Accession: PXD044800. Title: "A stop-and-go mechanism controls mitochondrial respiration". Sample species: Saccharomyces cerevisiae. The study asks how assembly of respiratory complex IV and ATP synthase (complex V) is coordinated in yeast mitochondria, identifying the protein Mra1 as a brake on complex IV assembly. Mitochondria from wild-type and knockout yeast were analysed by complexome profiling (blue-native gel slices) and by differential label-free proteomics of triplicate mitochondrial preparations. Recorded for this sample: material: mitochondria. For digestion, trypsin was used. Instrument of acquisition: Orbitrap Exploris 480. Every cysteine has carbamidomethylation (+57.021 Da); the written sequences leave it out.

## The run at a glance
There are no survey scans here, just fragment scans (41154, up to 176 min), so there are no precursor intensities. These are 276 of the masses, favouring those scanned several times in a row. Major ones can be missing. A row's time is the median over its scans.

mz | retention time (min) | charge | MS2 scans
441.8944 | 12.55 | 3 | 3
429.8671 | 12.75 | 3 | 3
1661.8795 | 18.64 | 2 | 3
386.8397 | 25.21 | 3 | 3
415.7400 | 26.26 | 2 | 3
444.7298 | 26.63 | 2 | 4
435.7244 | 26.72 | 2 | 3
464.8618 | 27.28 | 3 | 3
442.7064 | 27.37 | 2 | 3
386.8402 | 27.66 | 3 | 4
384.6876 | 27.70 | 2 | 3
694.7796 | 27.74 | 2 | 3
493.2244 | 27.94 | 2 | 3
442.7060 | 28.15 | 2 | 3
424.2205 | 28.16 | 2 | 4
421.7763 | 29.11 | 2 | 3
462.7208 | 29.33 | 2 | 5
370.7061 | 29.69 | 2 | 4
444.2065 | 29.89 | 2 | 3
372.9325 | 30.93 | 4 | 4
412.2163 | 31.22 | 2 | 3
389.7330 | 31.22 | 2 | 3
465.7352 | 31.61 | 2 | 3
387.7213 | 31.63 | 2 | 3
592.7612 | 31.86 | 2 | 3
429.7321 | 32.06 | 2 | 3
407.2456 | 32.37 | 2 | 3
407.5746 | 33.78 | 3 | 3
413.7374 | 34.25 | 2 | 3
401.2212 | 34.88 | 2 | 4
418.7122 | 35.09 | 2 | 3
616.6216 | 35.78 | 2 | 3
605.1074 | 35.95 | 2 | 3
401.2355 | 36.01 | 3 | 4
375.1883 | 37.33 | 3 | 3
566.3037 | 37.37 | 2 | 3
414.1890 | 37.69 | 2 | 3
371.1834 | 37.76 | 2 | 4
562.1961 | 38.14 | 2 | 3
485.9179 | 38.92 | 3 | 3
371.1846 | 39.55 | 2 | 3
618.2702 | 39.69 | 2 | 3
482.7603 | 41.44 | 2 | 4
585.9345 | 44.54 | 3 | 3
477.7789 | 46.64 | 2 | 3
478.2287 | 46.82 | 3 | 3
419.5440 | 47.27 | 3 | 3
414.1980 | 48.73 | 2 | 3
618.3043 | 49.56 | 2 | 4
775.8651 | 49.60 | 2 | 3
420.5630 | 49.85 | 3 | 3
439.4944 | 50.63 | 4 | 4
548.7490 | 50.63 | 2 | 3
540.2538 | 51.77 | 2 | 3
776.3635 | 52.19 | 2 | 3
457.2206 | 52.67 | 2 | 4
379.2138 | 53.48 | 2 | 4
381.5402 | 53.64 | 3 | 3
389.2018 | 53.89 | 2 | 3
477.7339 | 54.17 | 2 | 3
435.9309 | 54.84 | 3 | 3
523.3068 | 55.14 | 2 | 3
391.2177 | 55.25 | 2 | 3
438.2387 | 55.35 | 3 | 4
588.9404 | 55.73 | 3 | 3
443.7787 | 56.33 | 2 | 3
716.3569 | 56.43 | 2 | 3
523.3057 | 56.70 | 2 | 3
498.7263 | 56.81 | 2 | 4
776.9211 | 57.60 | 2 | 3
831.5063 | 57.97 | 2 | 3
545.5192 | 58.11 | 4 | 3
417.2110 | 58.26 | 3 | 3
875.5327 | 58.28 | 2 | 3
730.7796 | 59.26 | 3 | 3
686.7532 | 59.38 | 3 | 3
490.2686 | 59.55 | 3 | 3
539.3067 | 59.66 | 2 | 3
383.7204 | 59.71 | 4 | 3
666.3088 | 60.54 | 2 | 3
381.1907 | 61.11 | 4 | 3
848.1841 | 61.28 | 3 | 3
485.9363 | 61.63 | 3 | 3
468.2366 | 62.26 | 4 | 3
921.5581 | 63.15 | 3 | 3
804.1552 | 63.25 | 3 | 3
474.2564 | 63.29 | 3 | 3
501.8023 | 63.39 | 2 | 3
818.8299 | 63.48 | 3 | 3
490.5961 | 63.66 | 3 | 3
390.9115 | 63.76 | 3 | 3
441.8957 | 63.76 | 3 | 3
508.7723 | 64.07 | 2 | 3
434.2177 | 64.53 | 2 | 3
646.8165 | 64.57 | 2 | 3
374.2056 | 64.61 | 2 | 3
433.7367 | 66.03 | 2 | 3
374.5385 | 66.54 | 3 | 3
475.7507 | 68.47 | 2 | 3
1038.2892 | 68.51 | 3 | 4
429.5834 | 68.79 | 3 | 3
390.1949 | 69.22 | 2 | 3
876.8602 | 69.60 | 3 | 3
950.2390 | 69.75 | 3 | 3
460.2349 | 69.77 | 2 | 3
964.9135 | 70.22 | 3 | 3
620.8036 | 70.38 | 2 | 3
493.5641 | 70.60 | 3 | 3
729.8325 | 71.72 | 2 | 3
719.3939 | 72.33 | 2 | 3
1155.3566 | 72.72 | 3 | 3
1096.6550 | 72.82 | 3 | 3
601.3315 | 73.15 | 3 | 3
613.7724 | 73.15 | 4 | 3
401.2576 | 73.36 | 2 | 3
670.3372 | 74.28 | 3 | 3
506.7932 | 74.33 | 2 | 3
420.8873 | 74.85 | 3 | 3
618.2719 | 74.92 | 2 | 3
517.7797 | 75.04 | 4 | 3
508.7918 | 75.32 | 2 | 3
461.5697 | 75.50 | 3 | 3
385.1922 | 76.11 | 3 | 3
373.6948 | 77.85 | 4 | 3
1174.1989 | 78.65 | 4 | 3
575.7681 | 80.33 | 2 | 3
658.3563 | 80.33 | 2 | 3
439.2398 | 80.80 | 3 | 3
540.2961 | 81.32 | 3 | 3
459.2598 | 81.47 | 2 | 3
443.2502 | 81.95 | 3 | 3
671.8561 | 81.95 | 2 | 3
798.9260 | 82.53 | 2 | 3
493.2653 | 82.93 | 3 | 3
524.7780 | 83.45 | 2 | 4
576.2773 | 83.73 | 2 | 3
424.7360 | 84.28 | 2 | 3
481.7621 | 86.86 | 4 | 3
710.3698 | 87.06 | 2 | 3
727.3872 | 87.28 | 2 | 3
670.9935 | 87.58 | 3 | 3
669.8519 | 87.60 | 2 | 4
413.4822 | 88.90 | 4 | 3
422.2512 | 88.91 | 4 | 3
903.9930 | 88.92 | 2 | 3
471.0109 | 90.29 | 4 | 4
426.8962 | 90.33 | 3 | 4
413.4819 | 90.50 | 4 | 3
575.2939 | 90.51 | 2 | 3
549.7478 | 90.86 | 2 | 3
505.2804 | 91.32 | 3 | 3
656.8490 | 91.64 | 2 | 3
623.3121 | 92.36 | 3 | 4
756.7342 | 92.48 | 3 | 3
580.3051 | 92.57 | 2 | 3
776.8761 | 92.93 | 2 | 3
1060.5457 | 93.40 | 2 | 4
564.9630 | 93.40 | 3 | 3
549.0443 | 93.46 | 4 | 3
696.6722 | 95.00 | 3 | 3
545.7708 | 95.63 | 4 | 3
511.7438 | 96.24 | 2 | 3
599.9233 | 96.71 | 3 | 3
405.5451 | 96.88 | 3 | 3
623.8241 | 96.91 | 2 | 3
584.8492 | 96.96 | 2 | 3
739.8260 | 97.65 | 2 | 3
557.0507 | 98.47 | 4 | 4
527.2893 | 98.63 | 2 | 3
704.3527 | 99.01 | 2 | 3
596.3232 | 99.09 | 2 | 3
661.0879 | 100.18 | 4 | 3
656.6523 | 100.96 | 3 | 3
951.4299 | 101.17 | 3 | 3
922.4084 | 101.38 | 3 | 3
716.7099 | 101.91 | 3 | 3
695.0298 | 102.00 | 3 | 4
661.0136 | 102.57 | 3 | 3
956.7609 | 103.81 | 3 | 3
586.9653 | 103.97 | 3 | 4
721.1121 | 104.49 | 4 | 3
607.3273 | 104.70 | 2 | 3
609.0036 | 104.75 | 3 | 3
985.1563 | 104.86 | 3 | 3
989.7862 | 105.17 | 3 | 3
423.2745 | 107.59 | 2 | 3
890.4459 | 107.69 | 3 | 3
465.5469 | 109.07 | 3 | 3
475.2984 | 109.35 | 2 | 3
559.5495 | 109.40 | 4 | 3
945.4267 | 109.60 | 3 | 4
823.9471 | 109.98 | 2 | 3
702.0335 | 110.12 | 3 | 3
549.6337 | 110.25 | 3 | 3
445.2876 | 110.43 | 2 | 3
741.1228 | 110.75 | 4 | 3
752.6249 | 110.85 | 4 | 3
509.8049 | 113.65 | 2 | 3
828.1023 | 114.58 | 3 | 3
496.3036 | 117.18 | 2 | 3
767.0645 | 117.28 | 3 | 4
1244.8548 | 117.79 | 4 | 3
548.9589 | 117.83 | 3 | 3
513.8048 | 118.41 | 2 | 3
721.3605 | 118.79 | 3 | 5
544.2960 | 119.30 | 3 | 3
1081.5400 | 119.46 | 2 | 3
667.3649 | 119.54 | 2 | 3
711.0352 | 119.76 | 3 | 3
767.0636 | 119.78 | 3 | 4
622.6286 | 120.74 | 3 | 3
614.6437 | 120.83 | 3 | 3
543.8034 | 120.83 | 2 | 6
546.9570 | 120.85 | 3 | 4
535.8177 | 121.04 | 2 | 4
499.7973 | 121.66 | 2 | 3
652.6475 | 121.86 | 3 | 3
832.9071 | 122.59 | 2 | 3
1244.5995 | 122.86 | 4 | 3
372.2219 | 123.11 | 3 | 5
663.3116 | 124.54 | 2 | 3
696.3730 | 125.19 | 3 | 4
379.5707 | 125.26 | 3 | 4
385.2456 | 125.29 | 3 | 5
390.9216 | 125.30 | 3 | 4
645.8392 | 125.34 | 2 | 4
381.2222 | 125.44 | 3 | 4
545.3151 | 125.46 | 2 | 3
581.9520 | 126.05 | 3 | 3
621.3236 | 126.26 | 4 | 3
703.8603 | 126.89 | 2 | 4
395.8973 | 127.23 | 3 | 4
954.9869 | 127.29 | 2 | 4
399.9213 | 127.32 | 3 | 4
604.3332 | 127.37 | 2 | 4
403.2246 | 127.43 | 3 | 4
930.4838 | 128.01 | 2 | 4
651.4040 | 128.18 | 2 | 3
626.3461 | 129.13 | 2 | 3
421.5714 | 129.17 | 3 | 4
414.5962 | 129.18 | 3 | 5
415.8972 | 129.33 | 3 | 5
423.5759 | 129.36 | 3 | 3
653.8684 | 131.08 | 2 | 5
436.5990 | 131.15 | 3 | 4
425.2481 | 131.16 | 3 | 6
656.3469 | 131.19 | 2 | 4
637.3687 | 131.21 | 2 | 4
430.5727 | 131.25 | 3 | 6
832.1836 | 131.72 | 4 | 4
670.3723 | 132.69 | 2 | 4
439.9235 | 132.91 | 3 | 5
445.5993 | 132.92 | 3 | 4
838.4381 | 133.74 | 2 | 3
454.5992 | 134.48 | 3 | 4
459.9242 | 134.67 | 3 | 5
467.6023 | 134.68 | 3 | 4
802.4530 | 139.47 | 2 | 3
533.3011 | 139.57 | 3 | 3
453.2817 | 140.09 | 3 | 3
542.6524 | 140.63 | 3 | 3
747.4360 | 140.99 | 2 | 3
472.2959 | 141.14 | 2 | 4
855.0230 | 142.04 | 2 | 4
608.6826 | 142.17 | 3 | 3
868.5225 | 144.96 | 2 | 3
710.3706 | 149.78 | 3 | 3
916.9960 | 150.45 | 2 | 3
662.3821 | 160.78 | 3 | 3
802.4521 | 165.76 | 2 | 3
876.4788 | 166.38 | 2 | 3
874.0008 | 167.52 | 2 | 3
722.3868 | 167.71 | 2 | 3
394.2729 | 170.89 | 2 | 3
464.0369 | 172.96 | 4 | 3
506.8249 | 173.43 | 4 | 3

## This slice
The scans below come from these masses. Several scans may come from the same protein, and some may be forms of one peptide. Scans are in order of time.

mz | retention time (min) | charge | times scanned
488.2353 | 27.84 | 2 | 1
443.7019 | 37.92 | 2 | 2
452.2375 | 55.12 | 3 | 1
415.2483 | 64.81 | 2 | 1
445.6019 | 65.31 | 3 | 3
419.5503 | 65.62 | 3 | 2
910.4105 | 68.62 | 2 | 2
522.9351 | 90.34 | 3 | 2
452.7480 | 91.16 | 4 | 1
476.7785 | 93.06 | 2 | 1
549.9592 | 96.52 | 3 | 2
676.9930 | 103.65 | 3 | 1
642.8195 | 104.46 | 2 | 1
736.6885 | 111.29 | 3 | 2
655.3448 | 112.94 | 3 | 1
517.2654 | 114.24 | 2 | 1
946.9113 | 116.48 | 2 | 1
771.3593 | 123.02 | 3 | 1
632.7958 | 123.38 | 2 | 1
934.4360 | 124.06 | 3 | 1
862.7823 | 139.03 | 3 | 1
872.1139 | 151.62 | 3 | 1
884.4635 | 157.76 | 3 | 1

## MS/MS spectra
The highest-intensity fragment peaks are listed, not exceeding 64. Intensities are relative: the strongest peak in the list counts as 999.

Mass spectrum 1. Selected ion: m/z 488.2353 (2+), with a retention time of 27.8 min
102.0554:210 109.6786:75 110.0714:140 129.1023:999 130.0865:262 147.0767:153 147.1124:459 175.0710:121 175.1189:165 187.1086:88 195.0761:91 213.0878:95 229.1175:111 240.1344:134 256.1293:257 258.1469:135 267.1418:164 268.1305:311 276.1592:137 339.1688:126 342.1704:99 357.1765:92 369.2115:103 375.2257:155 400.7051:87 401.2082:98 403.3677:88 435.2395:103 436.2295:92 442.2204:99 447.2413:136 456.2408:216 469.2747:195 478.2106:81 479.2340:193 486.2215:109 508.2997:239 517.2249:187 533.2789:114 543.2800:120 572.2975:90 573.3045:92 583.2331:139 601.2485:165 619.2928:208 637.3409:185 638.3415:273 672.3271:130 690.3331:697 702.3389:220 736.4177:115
Proposed sequence: [Formyl]-EKAEDVEK (90%)
Source protein: Mitochondrial inner membrane m-AAA protease component YTA12 (YTA12, P40341)
Interpreted peaks: 102.0554 = E immonium, 129.1023 = y1-18, 130.0865 = y1-17, 147.1124 = y1, 258.1469 = a2, 268.1305 = b2-18, 276.1592 = y2, 339.1688 = b3-18, 357.1765 = b3, 375.2257 = y3, 400.7051 = y7-18^2, 401.2082 = y7-17^2, 479.2340 = prec-18^2, 486.2215 = b4, 583.2331 = b5-18, 601.2485 = b5, 619.2928 = y5, 672.3271 = y6-18, 690.3331 = y6

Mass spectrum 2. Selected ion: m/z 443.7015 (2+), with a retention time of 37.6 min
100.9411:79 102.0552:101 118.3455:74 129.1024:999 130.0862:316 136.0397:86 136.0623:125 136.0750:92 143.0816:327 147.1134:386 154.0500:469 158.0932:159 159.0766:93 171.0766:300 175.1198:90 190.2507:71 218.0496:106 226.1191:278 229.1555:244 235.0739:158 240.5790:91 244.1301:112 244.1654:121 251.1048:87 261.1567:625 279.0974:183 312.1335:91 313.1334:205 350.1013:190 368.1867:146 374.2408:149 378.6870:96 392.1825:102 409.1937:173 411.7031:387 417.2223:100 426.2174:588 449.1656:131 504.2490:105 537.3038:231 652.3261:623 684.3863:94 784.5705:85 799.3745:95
Proposed sequence: SM[Oxidation]DYINK (99%)
Source protein: Cytochrome b mRNA maturase bI2 (BI2, P03873)
Interpreted peaks: 129.1024 = y1-18, 130.0862 = y1-17, 136.0750 = Y immonium, 147.1134 = y1, 171.0766 = b2-64, 235.0739 = b2, 244.1301 = y2-17, 261.1567 = y2, 350.1013 = b3, 374.2408 = y3, 392.1825 = internal DYI, 411.7031 = prec-64^2, 449.1656 = b4-64, 537.3038 = y4, 652.3261 = y5, 799.3745 = y6

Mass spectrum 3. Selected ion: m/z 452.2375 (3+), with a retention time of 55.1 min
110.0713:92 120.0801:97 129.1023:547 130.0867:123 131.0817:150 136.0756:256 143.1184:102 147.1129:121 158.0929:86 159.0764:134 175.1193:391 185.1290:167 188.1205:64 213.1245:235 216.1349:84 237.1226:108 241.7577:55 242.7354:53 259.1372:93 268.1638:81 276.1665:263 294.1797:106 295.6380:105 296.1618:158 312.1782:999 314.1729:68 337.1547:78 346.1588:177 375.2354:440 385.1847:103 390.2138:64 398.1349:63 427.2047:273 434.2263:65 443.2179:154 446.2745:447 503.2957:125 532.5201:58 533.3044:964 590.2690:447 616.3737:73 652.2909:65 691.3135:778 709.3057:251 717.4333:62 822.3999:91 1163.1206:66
Proposed sequence: SKYEGSGLSAVTR (98%)
Source protein: Uncharacterized mitochondrial outer membrane protein YDR381C-A (YDR381C-A, Q3E6R5)
Interpreted peaks: 131.0817 = internal SA-28, 136.0756 = Y immonium, 158.0929 = y1-17, 159.0764 = internal SA, 175.1193 = y1, 188.1205 = y3^2, 216.1349 = b2, 259.1372 = y2-17, 276.1665 = y2, 346.1588 = b7-18^2, 375.2354 = y3, 446.2745 = y4, 533.3044 = y5, 652.2909 = b6, 691.3135 = b7-18, 822.3999 = b8

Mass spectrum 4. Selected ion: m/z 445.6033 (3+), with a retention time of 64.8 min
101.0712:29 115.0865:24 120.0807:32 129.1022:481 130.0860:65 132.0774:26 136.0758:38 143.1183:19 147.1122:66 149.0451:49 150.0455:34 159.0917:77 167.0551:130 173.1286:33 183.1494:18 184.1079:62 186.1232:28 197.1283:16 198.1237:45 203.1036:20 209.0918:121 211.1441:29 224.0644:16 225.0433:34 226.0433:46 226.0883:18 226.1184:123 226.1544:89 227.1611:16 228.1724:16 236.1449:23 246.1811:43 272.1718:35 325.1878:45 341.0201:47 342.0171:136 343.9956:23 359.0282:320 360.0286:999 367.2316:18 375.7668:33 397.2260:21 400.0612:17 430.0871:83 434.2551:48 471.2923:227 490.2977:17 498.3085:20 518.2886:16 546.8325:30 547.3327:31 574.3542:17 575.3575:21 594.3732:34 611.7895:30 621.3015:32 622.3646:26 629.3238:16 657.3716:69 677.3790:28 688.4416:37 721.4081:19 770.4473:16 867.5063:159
Proposed sequence: NKPKPLWPQVK (99%)
Source protein: Mitochondrial import inner membrane translocase subunit TIM21 (TIM21, P53220)
Interpreted peaks: 101.0712 = Q immonium, 129.1022 = y1-18, 130.0860 = y1-17, 147.1122 = y1, 159.0917 = W immonium, 226.1184 = b2-17, 228.1724 = y2-18, 246.1811 = y2, 325.1878 = internal PQV, 397.2260 = internal PLW, 434.2551 = y7^2, 471.2923 = y4, 498.3085 = y8^2, 546.8325 = y9^2, 547.3327 = b5-18, 657.3716 = y5, 721.4081 = internal PLWPQV, 770.4473 = y6, 867.5063 = y7

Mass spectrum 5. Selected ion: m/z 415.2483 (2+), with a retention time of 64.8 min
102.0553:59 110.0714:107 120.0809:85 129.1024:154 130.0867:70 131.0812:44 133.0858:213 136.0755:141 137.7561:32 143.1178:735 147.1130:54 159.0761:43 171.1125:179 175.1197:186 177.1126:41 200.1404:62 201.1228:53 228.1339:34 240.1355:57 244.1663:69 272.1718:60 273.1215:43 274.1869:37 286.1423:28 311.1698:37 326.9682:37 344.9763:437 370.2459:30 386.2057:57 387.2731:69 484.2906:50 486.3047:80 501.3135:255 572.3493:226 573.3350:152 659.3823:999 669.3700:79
Proposed sequence: GLSANLVR (99%)
Source protein: Mitochondrial FAD carrier protein FLX1 (FLX1, P40464)
Interpreted peaks: 131.0812 = internal SA-28, 143.1178 = a2, 159.0761 = internal SA, 171.1125 = b2, 175.1197 = y1, 200.1404 = internal NL-28, 201.1228 = internal LS, 228.1339 = internal NL, 240.1355 = b3-18, 273.1215 = internal SAN, 274.1869 = y2, 311.1698 = b4-18, 370.2459 = y3-17, 386.2057 = internal LSAN, 387.2731 = y3, 484.2906 = y4-17, 501.3135 = y4, 572.3493 = y5, 659.3823 = y6

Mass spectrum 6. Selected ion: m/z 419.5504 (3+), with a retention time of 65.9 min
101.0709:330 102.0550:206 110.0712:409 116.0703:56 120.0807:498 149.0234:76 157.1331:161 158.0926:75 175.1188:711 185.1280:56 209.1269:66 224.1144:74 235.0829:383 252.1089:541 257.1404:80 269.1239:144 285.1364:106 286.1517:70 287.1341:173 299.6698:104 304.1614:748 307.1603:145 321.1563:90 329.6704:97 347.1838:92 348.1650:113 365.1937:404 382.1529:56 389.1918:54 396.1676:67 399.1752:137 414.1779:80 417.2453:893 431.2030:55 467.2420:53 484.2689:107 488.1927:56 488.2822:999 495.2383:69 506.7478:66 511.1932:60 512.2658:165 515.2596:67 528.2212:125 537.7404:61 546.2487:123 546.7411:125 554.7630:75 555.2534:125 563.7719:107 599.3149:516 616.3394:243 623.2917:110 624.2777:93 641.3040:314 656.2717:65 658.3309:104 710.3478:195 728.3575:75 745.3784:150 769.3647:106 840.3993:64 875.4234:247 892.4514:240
Proposed sequence: LNHFEQAIER (99%)
Source protein: Mitochondrial inner membrane m-AAA protease component YTA12 (YTA12, P40341)
Interpreted peaks: 101.0709 = Q immonium, 102.0550 = E immonium, 110.0712 = H immonium, 120.0807 = F immonium, 157.1331 = internal AI-28, 158.0926 = y1-17, 175.1188 = y1, 185.1280 = internal AI, 209.1269 = y3^2, 224.1144 = internal NH-28, 252.1089 = internal NH, 257.1404 = internal HF-28, 285.1364 = internal HF, 286.1517 = y2-18, 287.1341 = y2-17, 299.6698 = y5-18^2, 304.1614 = y2, 321.1563 = b5^2, 347.1838 = b3-18, 348.1650 = b3-17, 365.1937 = b3, 396.1676 = internal HFE-18, 399.1752 = internal NHF, 414.1779 = internal HFE, 417.2453 = y3, 484.2689 = a4, 488.2822 = y4, 495.2383 = b4-17, 506.7478 = y8-17^2, 512.2658 = b4, 515.2596 = y8^2, 528.2212 = internal NHFE, 563.7719 = y9-17^2, 599.3149 = y5-17, 616.3394 = y5, 623.2917 = b5-18, 624.2777 = b5-17, 641.3040 = b5, 728.3575 = y6-17, 745.3784 = y6, 769.3647 = b6, 840.3993 = b7, 875.4234 = y7-17, 892.4514 = y7

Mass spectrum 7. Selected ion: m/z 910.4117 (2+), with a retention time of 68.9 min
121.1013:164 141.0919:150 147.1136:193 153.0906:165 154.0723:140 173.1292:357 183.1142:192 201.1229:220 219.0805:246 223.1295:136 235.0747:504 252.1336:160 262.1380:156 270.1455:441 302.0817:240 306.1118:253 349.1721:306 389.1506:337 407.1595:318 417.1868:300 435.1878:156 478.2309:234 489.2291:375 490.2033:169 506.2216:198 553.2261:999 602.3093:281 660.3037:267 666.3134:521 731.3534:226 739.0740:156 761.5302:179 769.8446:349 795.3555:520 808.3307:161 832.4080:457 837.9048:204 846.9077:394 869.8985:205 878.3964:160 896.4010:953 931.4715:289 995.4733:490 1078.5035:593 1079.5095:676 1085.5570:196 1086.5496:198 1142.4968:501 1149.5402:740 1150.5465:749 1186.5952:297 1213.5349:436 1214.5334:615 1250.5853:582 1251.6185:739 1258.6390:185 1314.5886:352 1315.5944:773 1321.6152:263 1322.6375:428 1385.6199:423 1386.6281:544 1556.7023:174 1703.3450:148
Proposed sequence: VTSM[Oxidation]ATAM[Dioxidation]VTELGMSDK (45%); VTSM[Oxidation]ATAMVTELGM[Dioxidation]SDK (40%); something unlisted (15%)
Too few site-determining ions to place the modification firmly.
Source protein: Mitochondrial inner membrane m-AAA protease component YTA12 (YTA12, P40341)
Interpreted peaks, taking the likeliest candidate: 147.1136 = y1, 173.1292 = a2, 183.1142 = b2-18, 201.1229 = b2, 262.1380 = y2, 270.1455 = b3-18, 349.1721 = y3, 417.1868 = b4-18, 435.1878 = b4, 478.2309 = a5, 506.2216 = b5, 660.3037 = b7-18, 1142.4968 = y10, 1213.5349 = y11, 1214.5334 = y11 iso1, 1314.5886 = y12, 1385.6199 = y13, 1386.6281 = y13 iso1

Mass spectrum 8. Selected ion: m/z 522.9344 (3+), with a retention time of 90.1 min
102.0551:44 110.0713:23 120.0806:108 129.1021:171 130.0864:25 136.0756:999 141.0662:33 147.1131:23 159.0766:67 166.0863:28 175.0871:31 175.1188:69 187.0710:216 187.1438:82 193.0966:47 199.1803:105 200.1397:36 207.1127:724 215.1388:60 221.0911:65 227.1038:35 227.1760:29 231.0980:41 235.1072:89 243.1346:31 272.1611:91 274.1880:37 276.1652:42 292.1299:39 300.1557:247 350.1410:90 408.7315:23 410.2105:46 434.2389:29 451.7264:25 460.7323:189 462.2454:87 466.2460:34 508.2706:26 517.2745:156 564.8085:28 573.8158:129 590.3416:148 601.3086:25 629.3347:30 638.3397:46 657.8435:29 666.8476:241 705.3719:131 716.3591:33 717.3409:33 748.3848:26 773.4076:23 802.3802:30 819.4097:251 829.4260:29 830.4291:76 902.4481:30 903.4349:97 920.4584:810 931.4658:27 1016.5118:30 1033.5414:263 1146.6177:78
Proposed sequence: AYGELITNDKWTR (99%)
Source protein: Mitochondrial import inner membrane translocase subunit TIM21 (TIM21, P53220)
Interpreted peaks: 102.0551 = E immonium, 136.0756 = Y immonium, 159.0766 = internal GE-28, 175.1188 = y1, 187.0710 = internal GE, 187.1438 = internal IT-28, 193.0966 = internal YG-28, 199.1803 = internal LI-28, 207.1127 = a2, 215.1388 = internal IT, 221.0911 = internal YG, 227.1760 = internal LI, 235.1072 = b2, 243.1346 = internal EL, 276.1652 = y2, 292.1299 = b3, 300.1557 = internal GEL, 410.2105 = y6^2, 451.7264 = y7-18^2, 460.7323 = y7^2, 462.2454 = y3, 508.2706 = y8-18^2, 517.2745 = y8^2, 564.8085 = y9-18^2, 573.8158 = y9^2, 590.3416 = y4, 629.3347 = b6-18, 638.3397 = y10^2, 657.8435 = y11-18^2, 666.8476 = y11^2, 705.3719 = y5, 748.3848 = b7, 802.3802 = y6-17, 819.4097 = y6, 902.4481 = y7-18, 903.4349 = y7-17, 920.4584 = y7, 1016.5118 = y8-17, 1033.5414 = y8, 1146.6177 = y9

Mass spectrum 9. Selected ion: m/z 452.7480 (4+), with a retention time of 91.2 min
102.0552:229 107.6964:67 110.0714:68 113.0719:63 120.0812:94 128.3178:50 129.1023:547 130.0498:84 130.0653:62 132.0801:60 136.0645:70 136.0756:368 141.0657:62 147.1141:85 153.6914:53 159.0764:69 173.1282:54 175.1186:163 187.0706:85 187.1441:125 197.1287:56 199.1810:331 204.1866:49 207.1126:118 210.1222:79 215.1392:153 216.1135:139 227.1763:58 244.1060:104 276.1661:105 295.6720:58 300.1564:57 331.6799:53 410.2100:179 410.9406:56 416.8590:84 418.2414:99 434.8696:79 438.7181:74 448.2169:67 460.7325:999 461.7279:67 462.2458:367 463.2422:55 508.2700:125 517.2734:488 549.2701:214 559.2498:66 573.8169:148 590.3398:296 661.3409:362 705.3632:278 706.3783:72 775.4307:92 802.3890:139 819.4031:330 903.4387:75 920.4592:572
Against scan 8, the neutral mass is about 241.18 Da heavier. Recurring here: that scan's y4, y5, y6, y6^2, y7, y7^2, y8^2 and y9^2.
Proposed sequence: LKAYGELITNDKWTR (99%)
Source protein: Mitochondrial import inner membrane translocase subunit TIM21 (TIM21, P53220)
Interpreted peaks: 102.0552 = E immonium, 136.0756 = Y immonium, 159.0764 = internal GE-28, 175.1186 = y1, 187.0706 = internal GE, 187.1441 = internal IT-28, 197.1287 = internal IT-18, 199.1810 = internal LI-28, 215.1392 = internal IT, 227.1763 = internal LI, 276.1661 = y2, 295.6720 = y4^2, 300.1564 = internal GEL, 331.6799 = b6^2, 410.2100 = y6^2, 460.7325 = y7^2, 462.2458 = y3, 508.2700 = y8-18^2, 517.2734 = y8^2, 573.8169 = y9^2, 590.3398 = y4, 705.3632 = y5, 775.4307 = b7, 802.3890 = y6-17, 819.4031 = y6, 903.4387 = y7-17, 920.4592 = y7

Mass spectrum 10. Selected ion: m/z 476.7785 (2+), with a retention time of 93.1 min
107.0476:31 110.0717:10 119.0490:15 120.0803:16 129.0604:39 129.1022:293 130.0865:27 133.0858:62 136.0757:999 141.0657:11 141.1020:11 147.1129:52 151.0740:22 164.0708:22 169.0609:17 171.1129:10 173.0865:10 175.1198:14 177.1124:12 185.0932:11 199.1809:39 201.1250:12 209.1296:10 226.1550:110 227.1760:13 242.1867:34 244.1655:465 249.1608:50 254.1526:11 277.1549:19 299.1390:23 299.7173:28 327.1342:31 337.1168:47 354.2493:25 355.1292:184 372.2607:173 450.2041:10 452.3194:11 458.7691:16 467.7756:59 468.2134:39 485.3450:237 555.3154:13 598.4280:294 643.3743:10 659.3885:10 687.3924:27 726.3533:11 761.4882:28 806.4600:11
Proposed sequence: [Formyl]-YYLIKPK (85%); something unlisted (15%)
Source protein: Mitochondrial import inner membrane translocase subunit TIM21 (TIM21, P53220) (or a close relative)
Interpreted peaks: 129.1022 = y1-18, 130.0865 = y1-17, 136.0757 = Y immonium, 147.1129 = y1, 164.0708 = a1, 199.1809 = internal LI-28, 226.1550 = y2-18, 227.1760 = internal LI, 242.1867 = internal IK, 244.1655 = y2, 249.1608 = internal YL-28, 277.1549 = internal YL, 299.7173 = y5^2, 327.1342 = a2, 337.1168 = b2-18, 354.2493 = y3-18, 355.1292 = b2, 372.2607 = y3, 450.2041 = b3-18, 467.7756 = prec-18^2, 468.2134 = b3, 485.3450 = y4, 598.4280 = y5, 761.4882 = y6

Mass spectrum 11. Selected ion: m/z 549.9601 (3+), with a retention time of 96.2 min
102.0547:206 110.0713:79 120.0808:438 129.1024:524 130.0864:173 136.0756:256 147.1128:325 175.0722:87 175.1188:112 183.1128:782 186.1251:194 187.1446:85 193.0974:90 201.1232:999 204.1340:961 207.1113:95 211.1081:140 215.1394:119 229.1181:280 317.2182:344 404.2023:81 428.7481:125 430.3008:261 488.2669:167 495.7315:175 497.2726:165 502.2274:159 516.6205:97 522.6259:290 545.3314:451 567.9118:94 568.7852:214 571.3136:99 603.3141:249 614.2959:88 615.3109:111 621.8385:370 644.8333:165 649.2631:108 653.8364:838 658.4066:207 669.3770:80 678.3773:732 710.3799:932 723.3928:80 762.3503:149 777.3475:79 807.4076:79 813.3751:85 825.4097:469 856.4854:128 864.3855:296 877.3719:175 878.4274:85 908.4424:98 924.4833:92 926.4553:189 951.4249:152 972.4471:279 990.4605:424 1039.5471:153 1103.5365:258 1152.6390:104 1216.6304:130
Proposed sequence: EVLTREDM[Oxidation]IDLLGK (99%)
Source protein: Mitochondrial inner membrane m-AAA protease component YTA12 (YTA12, P40341)
Interpreted peaks: 102.0547 = a1, 129.1024 = y1-18, 130.0864 = y1-17, 147.1128 = y1, 186.1251 = y2-18, 187.1446 = internal LT-28, 201.1232 = a2, 204.1340 = y2, 211.1081 = b2-18, 215.1394 = internal LT, 229.1181 = b2, 317.2182 = y3, 430.3008 = y4, 495.7315 = b8^2, 502.2274 = internal TRED, 545.3314 = y5, 571.3136 = y10-64^2, 603.3141 = y10^2, 621.8385 = y11-64^2, 644.8333 = y11-18^2, 653.8364 = y11^2, 658.4066 = y6, 678.3773 = y12-64^2, 710.3799 = y12^2, 825.4097 = b7-18, 926.4553 = b8-64, 972.4471 = b8-18, 990.4605 = b8, 1039.5471 = b9-64, 1103.5365 = b9

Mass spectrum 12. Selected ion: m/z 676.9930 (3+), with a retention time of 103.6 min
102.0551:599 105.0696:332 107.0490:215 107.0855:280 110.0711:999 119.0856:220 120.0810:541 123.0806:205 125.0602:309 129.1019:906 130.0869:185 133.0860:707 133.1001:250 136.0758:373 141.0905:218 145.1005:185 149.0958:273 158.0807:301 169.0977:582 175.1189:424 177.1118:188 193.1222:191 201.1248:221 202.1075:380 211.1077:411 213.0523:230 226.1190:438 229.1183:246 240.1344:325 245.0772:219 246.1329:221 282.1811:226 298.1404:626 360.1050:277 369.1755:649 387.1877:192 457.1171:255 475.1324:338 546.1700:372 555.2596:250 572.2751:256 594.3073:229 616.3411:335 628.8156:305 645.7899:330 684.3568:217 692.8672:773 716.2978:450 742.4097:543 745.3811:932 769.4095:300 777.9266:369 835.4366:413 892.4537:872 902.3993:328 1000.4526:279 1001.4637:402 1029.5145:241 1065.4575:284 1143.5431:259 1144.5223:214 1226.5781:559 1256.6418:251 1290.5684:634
Relative to scan 6, this peptide measures about 772.33 Da heavier. Recurring here: that scan's y1, y5, y6 and y7.
Proposed sequence: [Formyl]-SDEDAVKLNHFEQAIER (85%); something unlisted (15%)
Source protein: Mitochondrial inner membrane m-AAA protease component YTA12 (YTA12, P40341)
Interpreted peaks: 102.0551 = E immonium, 110.0711 = H immonium, 120.0810 = F immonium, 175.1189 = y1, 213.0523 = b2-18, 245.0772 = internal DE, 360.1050 = b3, 457.1171 = b4-18, 475.1324 = b4, 546.1700 = b5, 572.2751 = y9^2, 616.3411 = y5, 628.8156 = y10^2, 684.3568 = y11-17^2, 692.8672 = y11^2, 742.4097 = y12^2, 745.3811 = y6, 769.4095 = y13-17^2, 777.9266 = y13^2, 835.4366 = y14^2, 892.4537 = y7, 1000.4526 = b9, 1029.5145 = y8, 1143.5431 = y9, 1256.6418 = y10

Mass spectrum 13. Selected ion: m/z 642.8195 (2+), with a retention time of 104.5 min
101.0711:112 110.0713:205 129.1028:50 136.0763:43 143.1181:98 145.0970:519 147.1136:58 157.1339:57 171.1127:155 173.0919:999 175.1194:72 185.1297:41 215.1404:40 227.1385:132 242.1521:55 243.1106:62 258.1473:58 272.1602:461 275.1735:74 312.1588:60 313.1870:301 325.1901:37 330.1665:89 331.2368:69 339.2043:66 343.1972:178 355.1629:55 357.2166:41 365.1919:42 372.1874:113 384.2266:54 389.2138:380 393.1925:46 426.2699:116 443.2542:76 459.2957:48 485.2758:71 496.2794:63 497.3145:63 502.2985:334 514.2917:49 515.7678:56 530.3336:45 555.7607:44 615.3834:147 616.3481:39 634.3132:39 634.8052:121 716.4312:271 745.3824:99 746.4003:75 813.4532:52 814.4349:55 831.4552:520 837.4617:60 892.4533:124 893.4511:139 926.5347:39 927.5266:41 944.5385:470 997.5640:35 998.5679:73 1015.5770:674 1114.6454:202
Proposed sequence: unknown

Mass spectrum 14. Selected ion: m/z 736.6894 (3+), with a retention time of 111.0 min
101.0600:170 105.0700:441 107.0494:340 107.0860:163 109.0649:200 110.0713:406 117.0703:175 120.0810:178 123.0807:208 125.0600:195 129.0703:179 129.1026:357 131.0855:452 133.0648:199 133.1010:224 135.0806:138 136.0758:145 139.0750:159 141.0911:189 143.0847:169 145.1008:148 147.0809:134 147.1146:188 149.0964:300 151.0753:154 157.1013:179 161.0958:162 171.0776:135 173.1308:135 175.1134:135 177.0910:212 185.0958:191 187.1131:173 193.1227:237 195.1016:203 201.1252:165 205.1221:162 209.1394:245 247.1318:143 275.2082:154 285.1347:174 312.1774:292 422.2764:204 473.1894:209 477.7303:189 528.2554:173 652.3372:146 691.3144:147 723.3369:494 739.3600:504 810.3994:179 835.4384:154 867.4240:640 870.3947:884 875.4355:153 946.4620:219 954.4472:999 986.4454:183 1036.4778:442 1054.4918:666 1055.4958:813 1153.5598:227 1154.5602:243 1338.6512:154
Proposed sequence: [Formyl]-VSEELHFPSVTSGASDDFKK (80%); something unlisted (20%)
Source protein: Mitochondrial inner membrane m-AAA protease component YTA12 (YTA12, P40341), if the peptide is right
Interpreted peaks: 110.0713 = H immonium, 120.0810 = F immonium, 129.1026 = y1-18, 147.1146 = y1, 201.1252 = internal VT, 275.2082 = y2, 285.1347 = internal HF, 422.2764 = y3, 473.1894 = b4, 477.7303 = y9^2, 528.2554 = y10^2, 652.3372 = y5, 723.3369 = b6, 739.3600 = y6, 810.3994 = y7, 867.4240 = y8, 870.3947 = b7, 954.4472 = y9, 1036.4778 = b9-18, 1054.4918 = b9, 1055.4958 = y10, 1153.5598 = b10, 1154.5602 = y11, 1338.6512 = y13

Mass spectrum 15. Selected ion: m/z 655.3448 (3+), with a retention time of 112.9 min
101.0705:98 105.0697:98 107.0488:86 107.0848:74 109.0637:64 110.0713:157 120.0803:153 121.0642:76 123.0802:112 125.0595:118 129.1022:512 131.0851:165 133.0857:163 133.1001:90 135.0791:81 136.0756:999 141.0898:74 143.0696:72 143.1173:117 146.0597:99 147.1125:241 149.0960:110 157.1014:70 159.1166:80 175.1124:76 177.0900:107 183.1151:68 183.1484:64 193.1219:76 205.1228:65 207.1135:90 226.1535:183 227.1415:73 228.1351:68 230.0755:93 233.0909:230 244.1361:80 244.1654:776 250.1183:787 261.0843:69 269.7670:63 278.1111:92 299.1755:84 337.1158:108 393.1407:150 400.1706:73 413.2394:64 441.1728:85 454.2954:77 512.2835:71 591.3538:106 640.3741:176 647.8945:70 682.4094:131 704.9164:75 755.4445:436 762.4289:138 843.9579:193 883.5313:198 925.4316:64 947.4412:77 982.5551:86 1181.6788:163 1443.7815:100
Proposed sequence: NYYDNLAQVKPGFPIPK (99%)
Source protein: Uncharacterized mitochondrial outer membrane protein YDR381C-A (YDR381C-A, Q3E6R5)
Interpreted peaks: 101.0705 = Q immonium, 120.0803 = F immonium, 129.1022 = y1-18, 136.0756 = Y immonium, 147.1125 = y1, 226.1535 = y2-18, 227.1415 = y2-17, 228.1351 = internal NL, 230.0755 = internal DN, 244.1654 = y2, 250.1183 = a2, 261.0843 = b2-17, 278.1111 = b2, 393.1407 = internal YDN, 441.1728 = b3, 454.2954 = y4, 512.2835 = internal PGFPI, 591.3538 = y11^2, 647.8945 = y12^2, 704.9164 = y13^2, 755.4445 = y7, 762.4289 = y14^2, 843.9579 = y15^2, 883.5313 = y8

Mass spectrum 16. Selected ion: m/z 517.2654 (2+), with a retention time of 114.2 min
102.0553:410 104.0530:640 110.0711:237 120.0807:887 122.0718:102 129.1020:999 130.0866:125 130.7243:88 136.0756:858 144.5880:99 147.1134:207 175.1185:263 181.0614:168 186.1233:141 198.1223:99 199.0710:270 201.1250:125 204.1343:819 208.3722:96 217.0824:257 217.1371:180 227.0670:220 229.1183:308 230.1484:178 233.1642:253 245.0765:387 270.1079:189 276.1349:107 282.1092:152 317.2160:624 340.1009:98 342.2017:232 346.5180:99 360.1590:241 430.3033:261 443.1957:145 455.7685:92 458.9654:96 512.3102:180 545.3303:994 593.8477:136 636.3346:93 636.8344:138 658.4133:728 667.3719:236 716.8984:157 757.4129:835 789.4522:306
Against scan 11, the neutral mass is about 614.34 Da lighter. Recurring here: that scan's y1, y2, y3, y4, y5 and y6.
Proposed sequence: EDMIDLLGK (99%)
Source protein: Mitochondrial inner membrane m-AAA protease component YTA12 (YTA12, P40341)
Interpreted peaks: 102.0553 = a1, 104.0530 = M immonium, 129.1020 = y1-18, 130.0866 = y1-17, 147.1134 = y1, 186.1233 = y2-18, 201.1250 = internal ID-28, 204.1343 = y2, 217.0824 = a2, 227.0670 = b2-18, 229.1183 = internal ID, 245.0765 = b2, 317.2160 = y3, 342.2017 = internal IDL, 360.1590 = internal DMI, 430.3033 = y4, 545.3303 = y5, 658.4133 = y6, 789.4522 = y7

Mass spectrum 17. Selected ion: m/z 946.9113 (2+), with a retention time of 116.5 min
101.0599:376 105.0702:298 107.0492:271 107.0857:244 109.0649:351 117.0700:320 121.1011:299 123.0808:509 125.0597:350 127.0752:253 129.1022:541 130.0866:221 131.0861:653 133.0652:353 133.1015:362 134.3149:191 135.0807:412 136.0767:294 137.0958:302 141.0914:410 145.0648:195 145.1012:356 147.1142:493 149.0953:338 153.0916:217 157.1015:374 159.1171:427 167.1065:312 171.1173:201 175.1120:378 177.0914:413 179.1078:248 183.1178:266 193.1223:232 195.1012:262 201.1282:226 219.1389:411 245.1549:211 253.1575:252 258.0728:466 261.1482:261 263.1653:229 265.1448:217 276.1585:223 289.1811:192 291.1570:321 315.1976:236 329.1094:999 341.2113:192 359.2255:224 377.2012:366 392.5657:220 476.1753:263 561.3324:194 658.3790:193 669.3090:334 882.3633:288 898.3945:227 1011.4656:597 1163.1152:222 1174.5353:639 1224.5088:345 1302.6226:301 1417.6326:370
Proposed sequence: [Formyl]-NDAFDKYLNDYETEK (90%)
Source protein: Mitochondrial inner membrane m-AAA protease component YTA12 (YTA12, P40341)
Interpreted peaks: 129.1022 = y1-18, 130.0866 = y1-17, 136.0767 = Y immonium, 147.1142 = y1, 258.0728 = b2, 276.1585 = y2, 329.1094 = b3, 377.2012 = y3, 476.1753 = b4, 669.3090 = y5, 882.3633 = b7, 898.3945 = y7, 1011.4656 = y8, 1174.5353 = y9, 1224.5088 = b10, 1302.6226 = y10, 1417.6326 = y11

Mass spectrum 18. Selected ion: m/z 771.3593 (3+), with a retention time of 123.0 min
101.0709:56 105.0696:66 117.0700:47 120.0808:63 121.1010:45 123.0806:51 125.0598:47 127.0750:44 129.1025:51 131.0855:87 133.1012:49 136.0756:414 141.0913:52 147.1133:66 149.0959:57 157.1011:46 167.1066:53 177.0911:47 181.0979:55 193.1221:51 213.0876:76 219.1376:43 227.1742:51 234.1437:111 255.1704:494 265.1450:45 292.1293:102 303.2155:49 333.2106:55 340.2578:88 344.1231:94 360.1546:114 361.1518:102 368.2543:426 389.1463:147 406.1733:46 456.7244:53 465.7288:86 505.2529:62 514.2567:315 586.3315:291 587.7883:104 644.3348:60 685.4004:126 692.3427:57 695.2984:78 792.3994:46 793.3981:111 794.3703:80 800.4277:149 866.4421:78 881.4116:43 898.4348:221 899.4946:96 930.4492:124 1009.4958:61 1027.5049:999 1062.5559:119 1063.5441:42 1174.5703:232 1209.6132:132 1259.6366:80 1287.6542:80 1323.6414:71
Proposed sequence: [Gln->pyro-Glu]-QNYQPDFINM[Oxidation]YVDVPGEKR (99%)
Source protein: Mitochondrial import inner membrane translocase subunit TIM21 (TIM21, P53220)
Interpreted peaks: 101.0709 = Q immonium, 120.0808 = F immonium, 136.0756 = Y immonium, 303.2155 = y2, 360.1546 = internal PDF, 361.1518 = a3, 389.1463 = b3, 406.1733 = internal NYQ, 586.3315 = y5, 685.4004 = y6, 792.3994 = y13^2, 800.4277 = y7, 866.4421 = y15-64^2, 898.4348 = y15^2, 899.4946 = y8, 1062.5559 = y9, 1259.6366 = y11-64, 1323.6414 = y11

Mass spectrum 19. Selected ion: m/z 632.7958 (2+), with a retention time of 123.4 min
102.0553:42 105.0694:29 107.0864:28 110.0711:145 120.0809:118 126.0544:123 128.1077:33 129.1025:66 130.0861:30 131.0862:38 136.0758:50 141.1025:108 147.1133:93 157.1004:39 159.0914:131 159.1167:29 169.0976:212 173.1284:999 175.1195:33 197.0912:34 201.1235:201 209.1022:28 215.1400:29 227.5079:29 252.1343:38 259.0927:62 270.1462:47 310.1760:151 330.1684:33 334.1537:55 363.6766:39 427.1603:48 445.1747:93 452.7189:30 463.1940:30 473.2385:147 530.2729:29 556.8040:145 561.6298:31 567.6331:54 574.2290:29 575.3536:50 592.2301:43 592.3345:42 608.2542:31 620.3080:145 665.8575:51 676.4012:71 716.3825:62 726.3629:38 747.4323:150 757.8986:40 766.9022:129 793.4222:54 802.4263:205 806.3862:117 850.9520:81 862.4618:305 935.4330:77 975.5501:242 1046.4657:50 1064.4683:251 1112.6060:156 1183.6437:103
Proposed sequence: SIEEWFYYK (99%)
Source protein: MIOREX complex component 7 (MRX7, P53869)
Interpreted peaks: 102.0553 = E immonium, 120.0809 = F immonium, 129.1025 = y1-18, 130.0861 = y1-17, 136.0758 = Y immonium, 147.1133 = y1, 159.0914 = W immonium, 173.1284 = a2, 201.1235 = b2, 259.0927 = internal EE, 310.1760 = y2, 330.1684 = b3, 334.1537 = internal WF, 427.1603 = internal EEW-18, 445.1747 = internal EEW, 463.1940 = internal EWF, 473.2385 = y3, 620.3080 = y4, 806.3862 = y5, 935.4330 = y6, 1046.4657 = y7-18, 1064.4683 = y7

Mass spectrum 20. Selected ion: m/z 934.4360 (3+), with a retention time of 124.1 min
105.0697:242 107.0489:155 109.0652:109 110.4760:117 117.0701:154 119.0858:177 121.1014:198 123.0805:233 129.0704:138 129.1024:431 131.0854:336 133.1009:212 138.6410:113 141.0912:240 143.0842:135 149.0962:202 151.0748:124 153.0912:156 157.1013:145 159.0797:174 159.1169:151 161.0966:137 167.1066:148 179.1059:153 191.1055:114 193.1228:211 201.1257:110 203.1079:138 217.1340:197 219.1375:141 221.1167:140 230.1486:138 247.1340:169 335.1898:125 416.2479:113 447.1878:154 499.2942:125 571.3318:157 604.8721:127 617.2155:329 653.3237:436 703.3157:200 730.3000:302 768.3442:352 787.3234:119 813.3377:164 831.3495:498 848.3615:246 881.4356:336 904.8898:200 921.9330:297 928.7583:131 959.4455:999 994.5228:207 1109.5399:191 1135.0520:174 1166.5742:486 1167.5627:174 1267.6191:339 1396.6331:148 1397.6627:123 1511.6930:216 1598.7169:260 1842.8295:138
Proposed sequence: [Formyl]-RDDSDLTKPFSDETGDIIDSEVYR (80%); RDDS[Formyl]DLTKPFSDETGDIIDSEVYR (5%); something unlisted (15%)
Too few site-determining ions to place the modification firmly.
Source protein: Mitochondrial inner membrane m-AAA protease component YTA12 (YTA12, P40341)
Interpreted peaks, taking the likeliest candidate: 230.1486 = internal TK, 447.1878 = internal PFSD, 617.2155 = b5, 653.3237 = y5, 703.3157 = b12^2, 730.3000 = b6, 768.3442 = y6, 813.3377 = b7-18, 831.3495 = b7, 881.4356 = y7, 921.9330 = y16^2, 928.7583 = prec-17^3, 959.4455 = b8, 994.5228 = y8, 1109.5399 = y9, 1166.5742 = y10, 1267.6191 = y11, 1511.6930 = y13, 1598.7169 = y14, 1842.8295 = y16

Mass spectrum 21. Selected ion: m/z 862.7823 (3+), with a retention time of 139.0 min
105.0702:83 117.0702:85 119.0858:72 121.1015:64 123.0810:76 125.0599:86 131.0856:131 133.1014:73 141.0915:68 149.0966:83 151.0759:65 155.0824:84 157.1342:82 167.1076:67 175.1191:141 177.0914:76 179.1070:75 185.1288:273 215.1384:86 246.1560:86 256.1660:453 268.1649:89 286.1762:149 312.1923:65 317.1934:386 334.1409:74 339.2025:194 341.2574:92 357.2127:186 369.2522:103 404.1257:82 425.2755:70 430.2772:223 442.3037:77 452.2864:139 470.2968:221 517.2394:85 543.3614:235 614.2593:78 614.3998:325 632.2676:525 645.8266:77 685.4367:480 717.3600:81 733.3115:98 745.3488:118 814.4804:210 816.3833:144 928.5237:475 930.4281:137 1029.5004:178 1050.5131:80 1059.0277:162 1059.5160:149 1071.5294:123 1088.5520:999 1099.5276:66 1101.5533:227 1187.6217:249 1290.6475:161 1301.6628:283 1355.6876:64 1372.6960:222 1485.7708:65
Proposed sequence: LAALTPGFSGADIANVCNEAALIAAR (99%)
Source protein: Mitochondrial inner membrane m-AAA protease component YTA12 (YTA12, P40341)
Interpreted peaks: 155.0824 = internal PG, 157.1342 = a2, 175.1191 = y1, 185.1288 = b2, 215.1384 = internal LT, 246.1560 = y2, 256.1660 = b3, 268.1649 = internal ALT-18, 286.1762 = internal ALT, 312.1923 = internal LTP, 317.1934 = y3, 341.2574 = a4, 357.2127 = internal AALT, 369.2522 = b4, 404.1257 = internal CNE, 430.2772 = y4, 442.3037 = a5, 452.2864 = b5-18, 470.2968 = b5, 517.2394 = internal PGFSGA, 543.3614 = y5, 614.3998 = y6, 685.4367 = y7, 814.4804 = y8, 928.5237 = y9, 1050.5131 = y21-17^2, 1059.0277 = y21^2, 1071.5294 = y10-17, 1088.5520 = y10, 1101.5533 = b12, 1187.6217 = y11, 1301.6628 = y12, 1372.6960 = y13

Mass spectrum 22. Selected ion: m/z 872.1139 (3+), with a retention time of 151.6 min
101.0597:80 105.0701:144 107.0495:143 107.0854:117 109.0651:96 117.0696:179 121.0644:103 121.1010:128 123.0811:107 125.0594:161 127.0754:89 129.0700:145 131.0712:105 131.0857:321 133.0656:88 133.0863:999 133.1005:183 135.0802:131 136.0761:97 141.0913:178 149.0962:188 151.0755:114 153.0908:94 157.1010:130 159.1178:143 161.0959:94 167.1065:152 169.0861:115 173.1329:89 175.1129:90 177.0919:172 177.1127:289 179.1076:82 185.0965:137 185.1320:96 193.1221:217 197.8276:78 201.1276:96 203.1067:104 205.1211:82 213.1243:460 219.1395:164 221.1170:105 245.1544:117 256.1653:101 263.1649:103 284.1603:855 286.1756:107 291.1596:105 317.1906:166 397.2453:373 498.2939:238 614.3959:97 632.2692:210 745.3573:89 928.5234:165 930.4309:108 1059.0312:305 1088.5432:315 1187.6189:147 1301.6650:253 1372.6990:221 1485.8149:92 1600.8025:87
Proposed sequence: [Formyl]-LAALTPGFSGADIANVCNEAALIAAR (40%); something unlisted (60%)
Source protein: Mitochondrial inner membrane m-AAA protease component YTA12 (YTA12, P40341), if the peptide is right
Interpreted peaks: 185.1320 = a2, 213.1243 = b2, 256.1653 = a3, 284.1603 = b3, 286.1756 = internal ALT, 317.1906 = y3, 397.2453 = b4, 498.2939 = b5, 614.3959 = y6, 928.5234 = y9, 1059.0312 = y21^2, 1088.5432 = y10, 1187.6189 = y11, 1301.6650 = y12, 1372.6990 = y13, 1600.8025 = y15

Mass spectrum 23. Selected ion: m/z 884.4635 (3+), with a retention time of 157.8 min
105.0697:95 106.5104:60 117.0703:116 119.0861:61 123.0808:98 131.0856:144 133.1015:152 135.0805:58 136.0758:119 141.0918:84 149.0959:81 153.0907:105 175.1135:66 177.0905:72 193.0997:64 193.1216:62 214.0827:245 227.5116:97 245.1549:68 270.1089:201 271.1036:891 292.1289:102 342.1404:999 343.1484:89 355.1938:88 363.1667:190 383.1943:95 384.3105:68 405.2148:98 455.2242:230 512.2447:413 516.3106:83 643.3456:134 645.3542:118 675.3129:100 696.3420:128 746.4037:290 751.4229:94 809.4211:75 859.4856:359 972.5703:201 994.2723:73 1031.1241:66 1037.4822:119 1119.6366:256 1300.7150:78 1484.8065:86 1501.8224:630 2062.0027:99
Proposed sequence: [Formyl]-GQGALGYAQYLPGDIFLLTEQQLK (90%)
Source protein: Mitochondrial inner membrane m-AAA protease component YTA12 (YTA12, P40341)
Interpreted peaks: 136.0758 = Y immonium, 214.0827 = b2, 270.1089 = internal PGD, 271.1036 = b3, 292.1289 = internal QY, 342.1404 = b4, 363.1667 = internal YAQ, 383.1943 = internal LPGD, 405.2148 = internal QYL, 455.2242 = b5, 512.2447 = b6, 516.3106 = y4, 643.3456 = internal PGDIFL, 645.3542 = y5, 675.3129 = b7, 746.4037 = y6, 751.4229 = y13^2, 859.4856 = y7, 972.5703 = y8, 1119.6366 = y9, 1484.8065 = y13-17, 1501.8224 = y13

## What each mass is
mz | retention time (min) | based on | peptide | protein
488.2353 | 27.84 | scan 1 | [Formyl]-EKAEDVEK | YTA12
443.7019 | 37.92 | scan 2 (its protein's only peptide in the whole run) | SM[Oxidation]DYINK | BI2 (rests on one peptide)
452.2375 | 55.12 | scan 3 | SKYEGSGLSAVTR | YDR381C-A
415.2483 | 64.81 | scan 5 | GLSANLVR | FLX1
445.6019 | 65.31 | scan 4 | NKPKPLWPQVK | TIM21
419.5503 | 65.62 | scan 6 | LNHFEQAIER | YTA12
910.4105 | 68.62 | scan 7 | VTSM[Oxidation]ATAM[Dioxidation]VTELGMSDK (site uncertain) | YTA12
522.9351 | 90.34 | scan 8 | AYGELITNDKWTR | TIM21
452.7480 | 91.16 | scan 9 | LKAYGELITNDKWTR | TIM21
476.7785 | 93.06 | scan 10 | [Formyl]-YYLIKPK | TIM21 (or a close relative)
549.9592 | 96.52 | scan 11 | EVLTREDM[Oxidation]IDLLGK | YTA12
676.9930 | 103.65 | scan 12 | [Formyl]-SDEDAVKLNHFEQAIER | YTA12
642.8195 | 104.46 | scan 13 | unassigned | -
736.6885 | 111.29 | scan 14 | [Formyl]-VSEELHFPSVTSGASDDFKK (uncertain) | YTA12, if the peptide is right
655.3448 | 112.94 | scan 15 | NYYDNLAQVKPGFPIPK | YDR381C-A
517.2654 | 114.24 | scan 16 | EDMIDLLGK | YTA12
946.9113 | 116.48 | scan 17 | [Formyl]-NDAFDKYLNDYETEK | YTA12
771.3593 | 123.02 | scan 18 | [Gln->pyro-Glu]-QNYQPDFINM[Oxidation]YVDVPGEKR | TIM21
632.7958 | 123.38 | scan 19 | SIEEWFYYK | MRX7
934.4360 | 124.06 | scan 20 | [Formyl]-RDDSDLTKPFSDETGDIIDSEVYR (site uncertain) | YTA12
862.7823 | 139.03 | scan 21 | LAALTPGFSGADIANVCNEAALIAAR | YTA12
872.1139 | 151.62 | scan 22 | [Formyl]-LAALTPGFSGADIANVCNEAALIAAR (only a guess) | YTA12, if the peptide is right
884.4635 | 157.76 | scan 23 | [Formyl]-GQGALGYAQYLPGDIFLLTEQQLK | YTA12

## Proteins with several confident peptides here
- Scans 1, 6, 7, 11, 12, 16, 17, 20, 21 and 23: 10 peptides of Mitochondrial inner membrane m-AAA protease component YTA12 (YTA12, P40341). These scans cover residues 548-590, 639-662, 693-709, 718-741, 756-763, 772-785 and 792-806 of its 825 residues. Scans 14 and 22 may belong here too.
- Scans 3 and 15: 2 peptides of Uncharacterized mitochondrial outer membrane protein YDR381C-A (YDR381C-A, Q3E6R5). These scans cover residues 53-69 and 87-99 of its 114 residues.
- Scans 4, 8, 9, 10 and 18: 5 peptides of Mitochondrial import inner membrane translocase subunit TIM21 (TIM21, P53220). These scans cover residues 59-69, 138-152 and 194-219 of its 239 residues. 1 of the peptides could also come from a close relative.